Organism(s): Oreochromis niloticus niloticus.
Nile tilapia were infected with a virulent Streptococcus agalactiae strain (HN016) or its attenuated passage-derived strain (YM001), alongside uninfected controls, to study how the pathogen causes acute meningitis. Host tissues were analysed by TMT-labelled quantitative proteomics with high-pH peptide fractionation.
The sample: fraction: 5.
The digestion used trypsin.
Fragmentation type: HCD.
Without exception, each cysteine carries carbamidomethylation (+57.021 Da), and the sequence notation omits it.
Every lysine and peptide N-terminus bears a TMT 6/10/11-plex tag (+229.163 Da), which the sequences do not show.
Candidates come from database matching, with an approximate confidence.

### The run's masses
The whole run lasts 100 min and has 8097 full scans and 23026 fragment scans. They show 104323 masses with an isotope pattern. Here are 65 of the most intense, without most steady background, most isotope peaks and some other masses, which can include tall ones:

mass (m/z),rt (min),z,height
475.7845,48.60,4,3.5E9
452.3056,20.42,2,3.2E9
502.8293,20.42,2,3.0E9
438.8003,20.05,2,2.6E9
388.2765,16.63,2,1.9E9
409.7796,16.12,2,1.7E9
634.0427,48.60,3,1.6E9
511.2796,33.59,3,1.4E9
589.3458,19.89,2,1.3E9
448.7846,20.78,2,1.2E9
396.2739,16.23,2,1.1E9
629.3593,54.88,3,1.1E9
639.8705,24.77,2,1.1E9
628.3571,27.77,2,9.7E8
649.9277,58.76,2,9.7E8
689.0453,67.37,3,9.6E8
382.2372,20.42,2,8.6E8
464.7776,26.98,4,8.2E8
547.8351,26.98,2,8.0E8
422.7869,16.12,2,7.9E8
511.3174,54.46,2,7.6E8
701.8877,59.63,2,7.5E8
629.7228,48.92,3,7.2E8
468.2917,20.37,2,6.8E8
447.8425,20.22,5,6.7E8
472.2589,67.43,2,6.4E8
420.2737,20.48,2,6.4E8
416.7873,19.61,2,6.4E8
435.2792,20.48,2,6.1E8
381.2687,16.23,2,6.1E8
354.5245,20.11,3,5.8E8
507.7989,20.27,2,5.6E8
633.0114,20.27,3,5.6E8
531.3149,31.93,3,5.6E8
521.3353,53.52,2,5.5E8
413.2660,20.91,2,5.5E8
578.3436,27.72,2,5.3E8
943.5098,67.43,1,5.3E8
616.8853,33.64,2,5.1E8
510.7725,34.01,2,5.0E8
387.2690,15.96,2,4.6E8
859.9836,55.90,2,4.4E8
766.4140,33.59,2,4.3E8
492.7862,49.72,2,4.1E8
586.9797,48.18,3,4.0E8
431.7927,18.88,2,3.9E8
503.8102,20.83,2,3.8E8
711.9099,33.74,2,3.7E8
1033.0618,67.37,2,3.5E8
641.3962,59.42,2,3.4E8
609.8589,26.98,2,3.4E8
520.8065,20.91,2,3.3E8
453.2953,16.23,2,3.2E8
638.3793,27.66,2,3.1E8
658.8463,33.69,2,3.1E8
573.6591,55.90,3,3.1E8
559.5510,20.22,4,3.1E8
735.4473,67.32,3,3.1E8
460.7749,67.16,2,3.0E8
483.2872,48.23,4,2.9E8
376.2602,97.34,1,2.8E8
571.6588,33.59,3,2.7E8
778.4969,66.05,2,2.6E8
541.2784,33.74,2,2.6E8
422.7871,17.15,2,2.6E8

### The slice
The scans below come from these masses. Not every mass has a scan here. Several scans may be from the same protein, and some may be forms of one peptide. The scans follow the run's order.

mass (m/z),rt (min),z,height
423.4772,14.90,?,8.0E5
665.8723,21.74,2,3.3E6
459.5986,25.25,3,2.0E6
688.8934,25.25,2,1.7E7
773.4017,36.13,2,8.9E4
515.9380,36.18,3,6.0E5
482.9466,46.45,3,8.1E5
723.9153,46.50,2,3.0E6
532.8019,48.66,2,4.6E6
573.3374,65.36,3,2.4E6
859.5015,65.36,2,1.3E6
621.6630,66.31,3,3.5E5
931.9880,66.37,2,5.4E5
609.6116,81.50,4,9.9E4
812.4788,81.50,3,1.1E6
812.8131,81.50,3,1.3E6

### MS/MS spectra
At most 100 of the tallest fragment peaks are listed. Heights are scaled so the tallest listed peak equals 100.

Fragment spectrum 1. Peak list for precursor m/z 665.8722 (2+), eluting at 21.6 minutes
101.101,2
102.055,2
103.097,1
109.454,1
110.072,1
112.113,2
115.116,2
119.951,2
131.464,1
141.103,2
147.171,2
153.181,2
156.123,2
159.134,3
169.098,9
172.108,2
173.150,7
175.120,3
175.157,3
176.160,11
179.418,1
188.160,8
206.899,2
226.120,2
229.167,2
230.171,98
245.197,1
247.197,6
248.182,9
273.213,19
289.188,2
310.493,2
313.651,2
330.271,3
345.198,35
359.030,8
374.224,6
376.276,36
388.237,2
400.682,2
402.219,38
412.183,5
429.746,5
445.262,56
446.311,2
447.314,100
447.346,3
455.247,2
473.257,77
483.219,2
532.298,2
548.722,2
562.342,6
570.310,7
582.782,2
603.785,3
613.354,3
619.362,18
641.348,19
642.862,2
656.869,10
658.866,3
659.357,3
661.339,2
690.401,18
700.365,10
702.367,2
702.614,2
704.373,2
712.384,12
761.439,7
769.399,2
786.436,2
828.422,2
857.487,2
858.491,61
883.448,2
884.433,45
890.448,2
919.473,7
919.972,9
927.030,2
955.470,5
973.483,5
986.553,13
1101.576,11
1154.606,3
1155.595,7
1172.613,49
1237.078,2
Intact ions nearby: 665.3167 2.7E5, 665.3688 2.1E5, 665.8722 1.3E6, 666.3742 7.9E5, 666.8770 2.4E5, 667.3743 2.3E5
Top candidate: DGAPAAGDAK [0.99]
Source protein: Brain abundant, membrane attached signal protein 1 (A0A669C4N9)
Annotated peaks: 376.276 is y1; 447.314 is y2; 562.342 is y3; 619.362 is y4; 690.401 is y5; 761.439 is y6; 858.491 is y7; 429.746 is y7^2; 986.553 is y9; 345.198 is b1; 402.219 is b2; 473.257 is b3; 570.310 is b4; 641.348 is b5; 712.384 is b6; 769.399 is b7; 884.433 is b8; 955.470 is b9; 455.247 is b3-H2O; 374.224 is a2; 445.262 is a3; 613.354 is a5; 656.869 is p-H2O^2; 141.103 is internal AP-CO; 169.098 is internal AP; 226.120 is internal GAP; 412.183 is internal PAAGD; 483.219 is internal PAAGDA; 230.171 is whole tag

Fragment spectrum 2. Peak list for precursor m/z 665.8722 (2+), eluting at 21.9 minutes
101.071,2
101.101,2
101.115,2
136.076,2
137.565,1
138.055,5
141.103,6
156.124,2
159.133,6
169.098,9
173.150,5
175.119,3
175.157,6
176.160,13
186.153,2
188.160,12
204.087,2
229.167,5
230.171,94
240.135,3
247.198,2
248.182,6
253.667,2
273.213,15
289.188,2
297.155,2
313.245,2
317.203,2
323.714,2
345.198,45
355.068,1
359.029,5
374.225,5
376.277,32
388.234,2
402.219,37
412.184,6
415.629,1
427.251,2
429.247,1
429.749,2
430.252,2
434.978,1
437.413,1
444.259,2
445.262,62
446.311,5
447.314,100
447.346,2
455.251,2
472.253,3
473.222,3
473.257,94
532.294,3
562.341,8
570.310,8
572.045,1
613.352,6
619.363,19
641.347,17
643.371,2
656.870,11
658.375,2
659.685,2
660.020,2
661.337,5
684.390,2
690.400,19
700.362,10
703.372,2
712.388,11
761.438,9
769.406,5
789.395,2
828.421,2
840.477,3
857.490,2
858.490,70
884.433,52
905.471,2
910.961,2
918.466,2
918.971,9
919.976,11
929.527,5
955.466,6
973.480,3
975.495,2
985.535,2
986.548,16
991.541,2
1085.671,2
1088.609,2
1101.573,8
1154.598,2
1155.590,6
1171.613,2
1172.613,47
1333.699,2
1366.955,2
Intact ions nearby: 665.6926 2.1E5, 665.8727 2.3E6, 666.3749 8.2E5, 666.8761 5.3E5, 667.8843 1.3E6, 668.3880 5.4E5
The same precursor as scan 1 and at about the same time. Recurring here: that scan's y2, y3, y4, y5, y6, y7, y7^2 and y9.
Top candidate: DGAPAAGDAK [0.99]
Source protein: Brain abundant, membrane attached signal protein 1 (A0A669C4N9)
Annotated peaks: 376.277 is y1; 447.314 is y2; 562.341 is y3; 619.363 is y4; 690.400 is y5; 761.438 is y6; 858.490 is y7; 429.749 is y7^2; 929.527 is y8; 986.548 is y9; 345.198 is b1; 402.219 is b2; 473.257 is b3; 570.310 is b4; 641.347 is b5; 712.388 is b6; 769.406 is b7; 884.433 is b8; 955.466 is b9; 840.477 is y7-H2O; 455.251 is b3-H2O; 317.203 is a1; 374.225 is a2; 445.262 is a3; 613.352 is a5; 684.390 is a6; 656.870 is p-H2O^2; 141.103 is internal AP-CO; 169.098 is internal AP; 240.135 is internal APA; 297.155 is internal GAPA; 412.184 is internal PAAGD; 230.171 is whole tag; 430.252 is y7^2 13C

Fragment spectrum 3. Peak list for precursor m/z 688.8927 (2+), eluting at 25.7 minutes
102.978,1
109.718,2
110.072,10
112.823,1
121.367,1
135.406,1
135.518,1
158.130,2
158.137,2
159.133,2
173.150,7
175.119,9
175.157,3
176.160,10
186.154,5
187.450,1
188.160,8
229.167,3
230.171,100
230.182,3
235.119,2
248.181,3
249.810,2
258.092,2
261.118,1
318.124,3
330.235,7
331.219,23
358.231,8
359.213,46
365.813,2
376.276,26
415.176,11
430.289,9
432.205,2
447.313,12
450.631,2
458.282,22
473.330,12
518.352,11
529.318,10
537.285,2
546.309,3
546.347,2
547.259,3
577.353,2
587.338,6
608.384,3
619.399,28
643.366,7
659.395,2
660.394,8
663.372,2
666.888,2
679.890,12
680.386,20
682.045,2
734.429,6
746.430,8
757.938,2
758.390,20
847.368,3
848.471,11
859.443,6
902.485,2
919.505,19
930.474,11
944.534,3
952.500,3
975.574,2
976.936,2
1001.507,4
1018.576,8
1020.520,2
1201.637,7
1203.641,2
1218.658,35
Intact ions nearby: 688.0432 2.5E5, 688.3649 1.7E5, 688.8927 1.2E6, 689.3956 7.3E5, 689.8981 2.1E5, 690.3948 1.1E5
Top candidate: EVANDTAAK [0.99]
Source protein: Brain abundant, membrane attached signal protein 1 (A0A669C4N9)
Annotated peaks: 376.276 is y1; 447.313 is y2; 518.352 is y3; 619.399 is y4; 734.429 is y5; 848.471 is y6; 919.505 is y7; 1018.576 is y8; 359.213 is b1; 458.282 is b2; 529.318 is b3; 643.366 is b4; 758.390 is b5; 859.443 is b6; 930.474 is b7; 1001.507 is b8; 902.485 is y7-NH3; 331.219 is a1; 430.289 is a2; 679.890 is p-H2O^2; 680.386 is p-NH3^2; 230.171 is whole tag

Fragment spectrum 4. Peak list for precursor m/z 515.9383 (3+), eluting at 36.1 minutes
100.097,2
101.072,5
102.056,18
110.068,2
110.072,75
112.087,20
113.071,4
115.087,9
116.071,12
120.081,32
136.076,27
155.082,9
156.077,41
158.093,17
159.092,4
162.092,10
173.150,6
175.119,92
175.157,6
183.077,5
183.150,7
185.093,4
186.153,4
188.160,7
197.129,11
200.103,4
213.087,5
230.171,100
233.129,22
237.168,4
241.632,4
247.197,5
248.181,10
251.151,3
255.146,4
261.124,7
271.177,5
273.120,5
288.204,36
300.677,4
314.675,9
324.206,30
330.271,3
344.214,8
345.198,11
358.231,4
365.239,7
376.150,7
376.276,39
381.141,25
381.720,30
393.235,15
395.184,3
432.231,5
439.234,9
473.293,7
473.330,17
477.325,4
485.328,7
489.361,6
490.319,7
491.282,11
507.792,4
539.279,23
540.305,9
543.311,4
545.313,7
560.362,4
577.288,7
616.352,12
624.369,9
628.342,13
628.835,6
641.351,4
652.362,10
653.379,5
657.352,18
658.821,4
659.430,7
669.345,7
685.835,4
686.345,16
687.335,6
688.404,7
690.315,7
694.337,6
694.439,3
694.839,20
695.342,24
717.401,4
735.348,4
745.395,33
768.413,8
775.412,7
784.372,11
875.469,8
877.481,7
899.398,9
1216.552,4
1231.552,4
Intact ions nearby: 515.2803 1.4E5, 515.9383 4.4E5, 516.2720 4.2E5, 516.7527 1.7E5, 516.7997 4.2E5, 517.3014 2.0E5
Top candidate: YFEDDKDR [0.90]
Source protein: Interferon-induced very large GTPase 1-like (LOC102077527, I3KNP7)
Annotated peaks: 175.119 is y1; 324.206 is y3^2; 381.720 is y4^2; 439.234 is y5^2; 577.288 is y7^2; 393.235 is b1; 540.305 is b2; 669.345 is b3; 784.372 is b4; 899.398 is b5; 628.835 is b6^2; 686.345 is b7^2; 158.093 is y1-NH3; 273.120 is y2-NH3; 365.239 is a1; 641.351 is a3; 102.056 is imm. E; 112.087 is imm. R-NH3; 120.081 is imm. F; 136.076 is imm. Y; 230.171 is whole tag
Another precursor seems to contribute: DSIAEIR (2+, m/z 516.80): 288.204 is y2; 432.231 is b2; 545.313 is b3; 616.352 is b4; 688.404 is y6; 745.395 is b5

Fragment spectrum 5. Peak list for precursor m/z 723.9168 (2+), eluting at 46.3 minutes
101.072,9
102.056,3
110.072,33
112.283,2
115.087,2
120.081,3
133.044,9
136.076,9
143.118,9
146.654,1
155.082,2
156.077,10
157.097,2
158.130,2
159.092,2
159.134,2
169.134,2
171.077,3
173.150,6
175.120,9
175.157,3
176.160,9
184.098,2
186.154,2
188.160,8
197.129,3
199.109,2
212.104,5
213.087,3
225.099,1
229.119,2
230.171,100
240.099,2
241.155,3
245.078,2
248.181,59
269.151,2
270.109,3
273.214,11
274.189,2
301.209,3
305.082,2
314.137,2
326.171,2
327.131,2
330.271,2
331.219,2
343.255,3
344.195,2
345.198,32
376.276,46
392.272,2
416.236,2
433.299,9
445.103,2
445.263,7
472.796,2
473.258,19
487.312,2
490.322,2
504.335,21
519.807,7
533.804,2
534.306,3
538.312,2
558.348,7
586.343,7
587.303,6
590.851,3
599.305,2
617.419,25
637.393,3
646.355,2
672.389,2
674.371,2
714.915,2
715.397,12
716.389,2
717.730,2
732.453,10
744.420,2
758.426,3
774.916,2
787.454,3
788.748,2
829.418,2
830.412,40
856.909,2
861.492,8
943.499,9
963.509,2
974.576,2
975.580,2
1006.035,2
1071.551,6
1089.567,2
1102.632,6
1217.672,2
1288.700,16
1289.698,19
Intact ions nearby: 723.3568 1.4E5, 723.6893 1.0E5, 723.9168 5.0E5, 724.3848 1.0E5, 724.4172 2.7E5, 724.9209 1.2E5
Top candidate: DQLEDIQK [0.99]
Source protein: SLC35A4 upstream open reading frame protein (LOC109204839, A0A669CF65)
Annotated peaks: 376.276 is y1; 504.335 is y2; 617.419 is y3; 732.453 is y4; 861.492 is y5; 974.576 is y6; 1102.632 is y7; 345.198 is b1; 473.258 is b2; 586.343 is b3; 830.412 is b5; 943.499 is b6; 1071.551 is b7; 487.312 is y2-NH3; 445.263 is a2; 558.348 is a3; 714.915 is p-H2O^2; 715.397 is p-NH3^2; 101.072 is imm. Q; 102.056 is imm. E; 230.171 is whole tag; 975.580 is y6 13C

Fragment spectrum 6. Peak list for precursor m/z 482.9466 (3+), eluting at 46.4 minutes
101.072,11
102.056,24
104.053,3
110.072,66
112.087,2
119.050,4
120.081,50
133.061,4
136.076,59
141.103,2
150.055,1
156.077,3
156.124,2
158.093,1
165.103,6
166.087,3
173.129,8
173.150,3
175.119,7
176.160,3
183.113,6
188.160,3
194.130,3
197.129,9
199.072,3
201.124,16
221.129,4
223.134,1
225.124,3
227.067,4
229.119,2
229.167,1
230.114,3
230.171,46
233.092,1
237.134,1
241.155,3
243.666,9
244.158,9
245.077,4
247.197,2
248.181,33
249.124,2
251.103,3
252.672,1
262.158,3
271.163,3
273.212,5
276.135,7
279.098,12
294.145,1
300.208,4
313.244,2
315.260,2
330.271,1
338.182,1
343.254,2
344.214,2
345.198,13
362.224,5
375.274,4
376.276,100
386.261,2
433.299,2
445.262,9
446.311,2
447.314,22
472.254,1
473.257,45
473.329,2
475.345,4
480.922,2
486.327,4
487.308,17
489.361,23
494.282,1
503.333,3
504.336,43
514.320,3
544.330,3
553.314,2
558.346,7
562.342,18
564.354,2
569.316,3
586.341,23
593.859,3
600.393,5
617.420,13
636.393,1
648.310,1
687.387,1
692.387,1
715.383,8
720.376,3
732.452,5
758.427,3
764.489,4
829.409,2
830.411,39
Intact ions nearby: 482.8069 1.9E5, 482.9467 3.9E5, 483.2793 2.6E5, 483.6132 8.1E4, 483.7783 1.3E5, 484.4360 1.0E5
The same neutral mass as scan 5, at another charge and at about the same time. Shared peaks include scan 5's b1, b2, b3, b5, y1, y2, y3 and y4.
Top candidate: DQLEDIQK [0.99]
Source protein: SLC35A4 upstream open reading frame protein (LOC109204839, A0A669CF65)
Annotated peaks: 376.276 is y1; 504.336 is y2; 252.672 is y2^2; 617.420 is y3; 732.452 is y4; 345.198 is b1; 473.257 is b2; 586.341 is b3; 715.383 is b4; 830.411 is b5; 486.327 is y2-H2O; 487.308 is y2-NH3; 244.158 is y2-NH3^2; 600.393 is y3-NH3; 569.316 is b3-NH3; 445.262 is a2; 558.346 is a3; 687.387 is a4; 101.072 is imm. Q; 102.056 is imm. E; 230.171 is whole tag

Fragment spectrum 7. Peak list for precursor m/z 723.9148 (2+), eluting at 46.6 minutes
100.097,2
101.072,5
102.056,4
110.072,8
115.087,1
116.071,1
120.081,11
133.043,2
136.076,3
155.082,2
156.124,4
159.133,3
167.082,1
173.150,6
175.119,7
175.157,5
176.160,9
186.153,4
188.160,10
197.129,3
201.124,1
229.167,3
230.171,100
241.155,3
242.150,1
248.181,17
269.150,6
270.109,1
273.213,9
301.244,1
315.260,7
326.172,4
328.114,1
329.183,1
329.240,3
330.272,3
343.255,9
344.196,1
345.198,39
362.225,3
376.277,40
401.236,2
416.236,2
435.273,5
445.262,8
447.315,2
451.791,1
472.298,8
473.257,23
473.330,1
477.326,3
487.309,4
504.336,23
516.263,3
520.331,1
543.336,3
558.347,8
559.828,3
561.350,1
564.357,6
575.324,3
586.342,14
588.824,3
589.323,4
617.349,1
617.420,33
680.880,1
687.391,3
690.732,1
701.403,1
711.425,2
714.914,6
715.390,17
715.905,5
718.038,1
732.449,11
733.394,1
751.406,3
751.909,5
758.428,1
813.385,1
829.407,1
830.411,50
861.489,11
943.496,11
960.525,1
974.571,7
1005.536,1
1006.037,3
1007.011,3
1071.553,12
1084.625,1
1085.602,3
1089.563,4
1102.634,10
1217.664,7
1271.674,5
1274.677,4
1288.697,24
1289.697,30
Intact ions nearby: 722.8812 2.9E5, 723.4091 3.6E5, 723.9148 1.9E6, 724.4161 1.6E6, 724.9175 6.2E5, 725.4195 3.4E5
The same neutral mass as scan 6, in a different charge state and at about the same time. Shared peaks include scan 6's b2, b3, b4, b5, y1, y2, y3 and y4.
Top candidate: DQLEDIQK [0.99]
Source protein: SLC35A4 upstream open reading frame protein (LOC109204839, A0A669CF65)
Annotated peaks: 376.277 is y1; 504.336 is y2; 617.420 is y3; 732.449 is y4; 861.489 is y5; 974.571 is y6; 1102.634 is y7; 345.198 is b1; 473.257 is b2; 586.342 is b3; 715.390 is b4; 830.411 is b5; 943.496 is b6; 1071.553 is b7; 487.309 is y2-NH3; 1084.625 is y7-H2O; 1085.602 is y7-NH3; 813.385 is b5-NH3; 445.262 is a2; 558.347 is a3; 687.391 is a4; 714.914 is p-H2O^2; 242.150 is internal QL; 101.072 is imm. Q; 102.056 is imm. E; 230.171 is whole tag

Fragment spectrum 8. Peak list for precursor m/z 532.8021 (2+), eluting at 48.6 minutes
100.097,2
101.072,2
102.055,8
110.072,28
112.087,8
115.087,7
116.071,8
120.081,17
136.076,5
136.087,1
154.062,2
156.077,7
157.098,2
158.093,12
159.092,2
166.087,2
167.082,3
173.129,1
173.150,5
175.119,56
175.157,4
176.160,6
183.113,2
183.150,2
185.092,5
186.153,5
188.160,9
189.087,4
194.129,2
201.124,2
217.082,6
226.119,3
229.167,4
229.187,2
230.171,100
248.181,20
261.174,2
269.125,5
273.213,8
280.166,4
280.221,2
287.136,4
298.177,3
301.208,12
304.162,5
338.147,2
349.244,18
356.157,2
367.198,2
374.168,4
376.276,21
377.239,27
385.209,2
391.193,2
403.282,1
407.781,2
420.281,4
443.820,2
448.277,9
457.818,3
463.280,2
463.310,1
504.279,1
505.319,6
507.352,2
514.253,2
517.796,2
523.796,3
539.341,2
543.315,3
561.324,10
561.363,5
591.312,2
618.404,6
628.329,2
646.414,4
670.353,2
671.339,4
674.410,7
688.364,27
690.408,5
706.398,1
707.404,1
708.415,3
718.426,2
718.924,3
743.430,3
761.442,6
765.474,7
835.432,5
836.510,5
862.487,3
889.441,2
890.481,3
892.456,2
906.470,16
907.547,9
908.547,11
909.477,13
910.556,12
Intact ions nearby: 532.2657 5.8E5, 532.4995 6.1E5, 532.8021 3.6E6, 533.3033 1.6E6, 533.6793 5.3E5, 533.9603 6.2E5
Top candidate: FPSLSER [0.99]
Source protein: N-acetyl-D-glucosamine kinase (m1ap, A0A669D3Y0)
Annotated peaks: 175.119 is y1; 304.162 is y2; 391.193 is y3; 504.279 is y4; 591.312 is y5; 688.364 is y6; 377.239 is b1; 561.324 is b3; 674.410 is b4; 761.442 is b5; 890.481 is b6; 158.093 is y1-NH3; 287.136 is y2-NH3; 374.168 is y3-NH3; 670.353 is y6-H2O; 671.339 is y6-NH3; 543.315 is b3-H2O; 743.430 is b5-H2O; 349.244 is a1; 646.414 is a4; 862.487 is a6; 523.796 is p-H2O^2; 280.166 is internal PSL-H2O; 298.177 is internal PSL; 385.209 is internal PSLS; 514.253 is internal PSLSE; 102.055 is imm. E; 112.087 is imm. R-NH3; 120.081 is imm. F; 230.171 is whole tag

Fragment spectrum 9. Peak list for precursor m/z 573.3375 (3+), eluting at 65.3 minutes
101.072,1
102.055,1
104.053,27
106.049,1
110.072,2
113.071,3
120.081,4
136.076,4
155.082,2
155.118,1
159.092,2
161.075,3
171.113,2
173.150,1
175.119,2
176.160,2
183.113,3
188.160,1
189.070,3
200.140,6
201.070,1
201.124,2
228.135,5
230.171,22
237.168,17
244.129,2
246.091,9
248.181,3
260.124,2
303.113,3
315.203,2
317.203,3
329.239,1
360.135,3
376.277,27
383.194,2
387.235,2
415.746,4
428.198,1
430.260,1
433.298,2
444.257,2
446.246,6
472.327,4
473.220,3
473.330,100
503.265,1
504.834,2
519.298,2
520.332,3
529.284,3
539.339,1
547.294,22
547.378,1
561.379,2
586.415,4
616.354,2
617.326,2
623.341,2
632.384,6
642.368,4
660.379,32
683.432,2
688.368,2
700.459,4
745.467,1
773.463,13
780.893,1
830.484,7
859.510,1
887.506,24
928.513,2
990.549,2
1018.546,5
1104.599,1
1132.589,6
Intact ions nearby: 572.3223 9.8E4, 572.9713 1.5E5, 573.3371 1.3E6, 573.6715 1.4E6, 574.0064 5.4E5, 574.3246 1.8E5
Top candidate: SETIIGGMNLPK [0.99]
Source protein: Aldo-keto reductase family 7 like/pseudo (AKR7L, I3KA56)
Annotated peaks: 376.277 is y1; 473.330 is y2; 237.168 is y2^2; 586.415 is y3; 700.459 is y4; 317.203 is b1; 446.246 is b2; 547.294 is b3; 660.379 is b4; 773.463 is b5; 830.484 is b6; 887.506 is b7; 1018.546 is b8; 1132.589 is b9; 683.432 is y4-NH3; 928.513 is y7-NH3; 529.284 is b3-H2O; 642.368 is b4-H2O; 519.298 is a3; 632.384 is a4; 745.467 is a5; 859.510 is a7; 990.549 is a8; 1104.599 is a9; 161.075 is internal GM-CO; 171.113 is internal IG; 189.070 is internal GM; 200.140 is internal NL-CO; 228.135 is internal NL; 246.091 is internal MN; 303.113 is internal GMN; 360.135 is internal GGMN; 102.055 is imm. E; 104.053 is imm. M; 230.171 is whole tag

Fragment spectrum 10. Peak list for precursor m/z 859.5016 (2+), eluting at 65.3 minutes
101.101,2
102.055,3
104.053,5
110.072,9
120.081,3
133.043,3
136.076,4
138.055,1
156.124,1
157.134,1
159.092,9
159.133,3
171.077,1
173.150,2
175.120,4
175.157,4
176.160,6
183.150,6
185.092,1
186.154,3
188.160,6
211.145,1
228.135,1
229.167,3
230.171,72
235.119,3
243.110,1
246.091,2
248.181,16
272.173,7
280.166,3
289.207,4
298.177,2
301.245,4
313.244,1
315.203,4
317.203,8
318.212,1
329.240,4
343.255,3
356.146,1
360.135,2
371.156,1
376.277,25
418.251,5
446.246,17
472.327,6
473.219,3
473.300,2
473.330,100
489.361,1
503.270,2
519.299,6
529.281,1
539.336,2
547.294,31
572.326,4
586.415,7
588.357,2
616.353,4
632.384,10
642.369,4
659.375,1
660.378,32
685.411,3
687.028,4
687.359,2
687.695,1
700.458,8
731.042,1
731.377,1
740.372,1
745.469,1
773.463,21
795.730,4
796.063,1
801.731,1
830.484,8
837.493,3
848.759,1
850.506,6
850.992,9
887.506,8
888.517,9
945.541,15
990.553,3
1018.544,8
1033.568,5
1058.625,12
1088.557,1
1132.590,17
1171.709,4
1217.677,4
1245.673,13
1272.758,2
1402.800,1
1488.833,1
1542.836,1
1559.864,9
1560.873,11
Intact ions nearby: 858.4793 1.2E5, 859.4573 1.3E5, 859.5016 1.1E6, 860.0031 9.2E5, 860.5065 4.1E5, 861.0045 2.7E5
The same neutral mass as scan 9, in a different charge state and at about the same time. Recurring here: that scan's b6, b7, b8, b9, y1, y2, y3 and y4.
Top candidate: SETIIGGMNLPK [0.99]
Source protein: Aldo-keto reductase family 7 like/pseudo (AKR7L, I3KA56)
Annotated peaks: 376.277 is y1; 473.330 is y2; 586.415 is y3; 700.458 is y4; 888.517 is y6; 945.541 is y7; 1058.625 is y8; 1171.709 is y9; 1272.758 is y10; 317.203 is b1; 446.246 is b2; 547.294 is b3; 660.378 is b4; 773.463 is b5; 830.484 is b6; 887.506 is b7; 1018.544 is b8; 1132.590 is b9; 1245.673 is b10; 529.281 is b3-H2O; 642.369 is b4-H2O; 289.207 is a1; 418.251 is a2; 519.299 is a3; 632.384 is a4; 745.469 is a5; 990.553 is a8; 1217.677 is a10; 850.992 is p-NH3^2; 183.150 is internal LP-CO; 211.145 is internal LP; 228.135 is internal NL; 246.091 is internal MN; 360.135 is internal GGMN; 102.055 is imm. E; 104.053 is imm. M; 230.171 is whole tag

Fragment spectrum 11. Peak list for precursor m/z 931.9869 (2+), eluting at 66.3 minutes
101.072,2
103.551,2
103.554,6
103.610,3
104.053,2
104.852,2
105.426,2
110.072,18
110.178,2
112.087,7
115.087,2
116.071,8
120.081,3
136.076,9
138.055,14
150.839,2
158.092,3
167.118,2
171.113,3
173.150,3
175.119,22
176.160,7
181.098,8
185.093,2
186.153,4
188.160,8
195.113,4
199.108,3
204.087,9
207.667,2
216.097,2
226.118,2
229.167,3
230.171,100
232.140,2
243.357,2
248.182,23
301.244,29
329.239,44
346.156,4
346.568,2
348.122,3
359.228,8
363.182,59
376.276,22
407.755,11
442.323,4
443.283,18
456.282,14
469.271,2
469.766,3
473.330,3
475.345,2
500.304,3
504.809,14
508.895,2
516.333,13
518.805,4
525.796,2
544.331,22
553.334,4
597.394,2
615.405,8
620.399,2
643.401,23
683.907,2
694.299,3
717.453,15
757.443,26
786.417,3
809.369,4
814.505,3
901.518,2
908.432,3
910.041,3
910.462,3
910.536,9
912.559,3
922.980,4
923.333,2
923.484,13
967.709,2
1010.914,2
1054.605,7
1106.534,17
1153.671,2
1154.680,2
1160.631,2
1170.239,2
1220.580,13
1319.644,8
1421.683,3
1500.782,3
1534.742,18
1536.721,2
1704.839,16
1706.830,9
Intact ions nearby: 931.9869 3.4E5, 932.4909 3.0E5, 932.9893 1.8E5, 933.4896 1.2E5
Top candidate: VNTVNPTVVMTDMGR [0.99]
Source protein: Dicarbonyl/L-xylulose reductase (DCXR, A0A669D6L2)
Annotated peaks: 175.119 is y1; 232.140 is y2; 363.182 is y3; 809.369 is y7; 908.432 is y8; 1106.534 is y10; 1220.580 is y11; 1319.644 is y12; 1534.742 is y14; 329.239 is b1; 443.283 is b2; 544.331 is b3; 643.401 is b4; 757.443 is b5; 1054.605 is b8; 1153.671 is b9; 1500.782 is b12; 158.092 is y1-NH3; 346.156 is y3-NH3; 301.244 is a1; 516.333 is a3; 615.405 is a4; 922.980 is p-H2O^2; 923.484 is p-NH3^2; 171.113 is internal PT-CO; 181.098 is internal PT-H2O; 199.108 is internal PT; 216.097 is internal NT; 348.122 is internal MTD; 104.053 is imm. M; 112.087 is imm. R-NH3; 230.171 is whole tag; 1154.680 is b9 13C

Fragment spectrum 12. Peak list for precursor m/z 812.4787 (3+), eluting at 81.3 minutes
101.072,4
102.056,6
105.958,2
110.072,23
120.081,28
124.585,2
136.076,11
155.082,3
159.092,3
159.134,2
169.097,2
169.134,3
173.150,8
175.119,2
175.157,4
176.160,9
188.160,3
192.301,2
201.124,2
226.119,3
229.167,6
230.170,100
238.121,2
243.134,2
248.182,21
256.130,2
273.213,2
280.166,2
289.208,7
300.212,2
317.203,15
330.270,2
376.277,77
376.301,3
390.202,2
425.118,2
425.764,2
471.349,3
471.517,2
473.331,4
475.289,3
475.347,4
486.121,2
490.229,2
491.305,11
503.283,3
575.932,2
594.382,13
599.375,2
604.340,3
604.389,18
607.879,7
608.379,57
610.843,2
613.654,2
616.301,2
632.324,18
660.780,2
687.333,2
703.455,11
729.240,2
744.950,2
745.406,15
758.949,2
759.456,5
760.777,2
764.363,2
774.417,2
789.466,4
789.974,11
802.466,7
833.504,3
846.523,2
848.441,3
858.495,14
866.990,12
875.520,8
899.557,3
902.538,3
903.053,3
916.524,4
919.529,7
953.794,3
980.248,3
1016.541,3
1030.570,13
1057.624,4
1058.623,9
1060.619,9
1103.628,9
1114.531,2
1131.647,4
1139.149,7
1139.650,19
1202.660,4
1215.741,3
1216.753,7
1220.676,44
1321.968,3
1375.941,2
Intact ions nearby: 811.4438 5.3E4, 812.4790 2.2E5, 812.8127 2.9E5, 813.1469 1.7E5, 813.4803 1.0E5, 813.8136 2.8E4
Top candidate: SWELLKPGFSEVLDK [0.99]
Source protein: N-acetyl-D-glucosamine kinase (m1ap, A0A669D3Y0)
Annotated peaks: 376.277 is y1; 491.305 is y2; 604.389 is y3; 703.455 is y4; 919.529 is y6; 1220.676 is y9; 610.843 is y9^2; 789.466 is y10^2; 317.203 is b1; 503.283 is b2; 632.324 is b3; 745.406 is b4; 858.495 is b5; 1215.741 is b6; 608.379 is b6^2; 758.949 is b9^2; 802.466 is b10^2; 866.990 is b11^2; 916.524 is b12^2; 1030.570 is b14^2; 1202.660 is y9-H2O; 599.375 is b6-H2O^2; 289.208 is a1; 475.289 is a2; 155.082 is internal PG; 243.134 is internal EL; 471.349 is internal LK; 102.056 is imm. E; 120.081 is imm. F; 159.092 is imm. W; 230.170 is whole tag

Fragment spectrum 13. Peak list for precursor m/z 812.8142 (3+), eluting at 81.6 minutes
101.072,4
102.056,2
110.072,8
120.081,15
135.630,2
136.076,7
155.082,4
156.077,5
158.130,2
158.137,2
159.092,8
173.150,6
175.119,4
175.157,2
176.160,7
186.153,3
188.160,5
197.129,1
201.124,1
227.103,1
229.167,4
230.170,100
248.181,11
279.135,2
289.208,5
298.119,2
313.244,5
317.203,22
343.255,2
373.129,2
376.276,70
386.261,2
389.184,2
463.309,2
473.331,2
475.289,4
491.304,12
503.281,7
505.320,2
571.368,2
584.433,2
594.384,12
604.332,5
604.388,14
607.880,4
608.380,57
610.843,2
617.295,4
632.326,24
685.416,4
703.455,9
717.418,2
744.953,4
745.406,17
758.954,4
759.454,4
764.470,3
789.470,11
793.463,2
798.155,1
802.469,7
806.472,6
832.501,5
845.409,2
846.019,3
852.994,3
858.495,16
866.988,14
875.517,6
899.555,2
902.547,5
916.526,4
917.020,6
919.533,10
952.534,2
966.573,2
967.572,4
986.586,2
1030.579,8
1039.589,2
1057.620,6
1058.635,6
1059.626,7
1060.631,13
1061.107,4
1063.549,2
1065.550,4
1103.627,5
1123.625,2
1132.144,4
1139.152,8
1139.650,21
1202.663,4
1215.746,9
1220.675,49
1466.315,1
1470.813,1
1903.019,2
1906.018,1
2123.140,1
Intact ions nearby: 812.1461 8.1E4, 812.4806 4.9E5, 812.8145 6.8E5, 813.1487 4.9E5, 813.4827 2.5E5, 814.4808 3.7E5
Top candidate: SWELLKPGFSEVLDK as its M+1 isotope [0.99]
Source protein: N-acetyl-D-glucosamine kinase (m1ap, A0A669D3Y0)
Annotated peaks: 376.276 is y1; 491.304 is y2; 604.388 is y3; 703.455 is y4; 832.501 is y5; 919.533 is y6; 1123.625 is y8; 1220.675 is y9; 610.843 is y9^2; 789.470 is y10^2; 846.019 is y11^2; 902.547 is y12^2; 317.203 is b1; 503.281 is b2; 632.326 is b3; 745.406 is b4; 858.495 is b5; 1215.746 is b6; 608.380 is b6^2; 685.416 is b8^2; 758.954 is b9^2; 802.469 is b10^2; 866.988 is b11^2; 916.526 is b12^2; 1030.579 is b14^2; 1202.663 is y9-H2O; 793.463 is b10-H2O^2; 289.208 is a1; 475.289 is a2; 604.332 is a3; 717.418 is a4; 806.472 is p-H2O^3; 155.082 is internal PG; 389.184 is internal PGFS; 584.433 is internal LLK; 617.295 is internal PGFSEV; 102.056 is imm. E; 120.081 is imm. F; 159.092 is imm. W; 230.170 is whole tag; 759.454 is b9^2 13C; 917.020 is b12^2 13C

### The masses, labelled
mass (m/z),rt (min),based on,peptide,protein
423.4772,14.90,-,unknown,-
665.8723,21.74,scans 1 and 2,DGAPAAGDAK,"Brain abundant, membrane attached signal protein 1 (A0A669C4N9)"
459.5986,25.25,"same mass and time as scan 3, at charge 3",EVANDTAAK,"Brain abundant, membrane attached signal protein 1 (A0A669C4N9)"
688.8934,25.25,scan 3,EVANDTAAK,"Brain abundant, membrane attached signal protein 1 (A0A669C4N9)"
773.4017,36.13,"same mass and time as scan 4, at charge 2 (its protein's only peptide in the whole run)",YFEDDKDR,Interferon-induced very large GTPase 1-like (I3KNP7) (rests on one peptide)
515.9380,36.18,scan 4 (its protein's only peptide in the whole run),YFEDDKDR,Interferon-induced very large GTPase 1-like (I3KNP7) (rests on one peptide)
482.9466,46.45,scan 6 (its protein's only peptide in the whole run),DQLEDIQK,SLC35A4 upstream open reading frame protein (A0A669CF65) (rests on one peptide)
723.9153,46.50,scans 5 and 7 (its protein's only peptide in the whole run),DQLEDIQK,SLC35A4 upstream open reading frame protein (A0A669CF65) (rests on one peptide)
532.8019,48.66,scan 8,FPSLSER,m1ap
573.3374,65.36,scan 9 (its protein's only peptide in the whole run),SETIIGGMNLPK,AKR7L (rests on one peptide)
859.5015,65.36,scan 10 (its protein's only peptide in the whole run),SETIIGGMNLPK,AKR7L (rests on one peptide)
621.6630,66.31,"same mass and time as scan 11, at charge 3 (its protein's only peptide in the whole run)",VNTVNPTVVMTDMGR,DCXR (rests on one peptide)
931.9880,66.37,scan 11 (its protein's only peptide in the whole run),VNTVNPTVVMTDMGR,DCXR (rests on one peptide)
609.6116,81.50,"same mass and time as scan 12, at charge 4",SWELLKPGFSEVLDK,m1ap
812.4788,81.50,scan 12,SWELLKPGFSEVLDK,m1ap
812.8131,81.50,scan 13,SWELLKPGFSEVLDK as its M+1 isotope,m1ap

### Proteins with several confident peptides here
- Scans 1, 2 and 3: 2 peptides of Brain abundant, membrane attached signal protein 1 (A0A669C4N9). These scans cover residues 42-60 of its 144 residues.
- Scans 8, 12 and 13: 2 peptides of N-acetyl-D-glucosamine kinase (m1ap, A0A669D3Y0). These scans cover residues 692-698 and 872-886 of its 945 residues.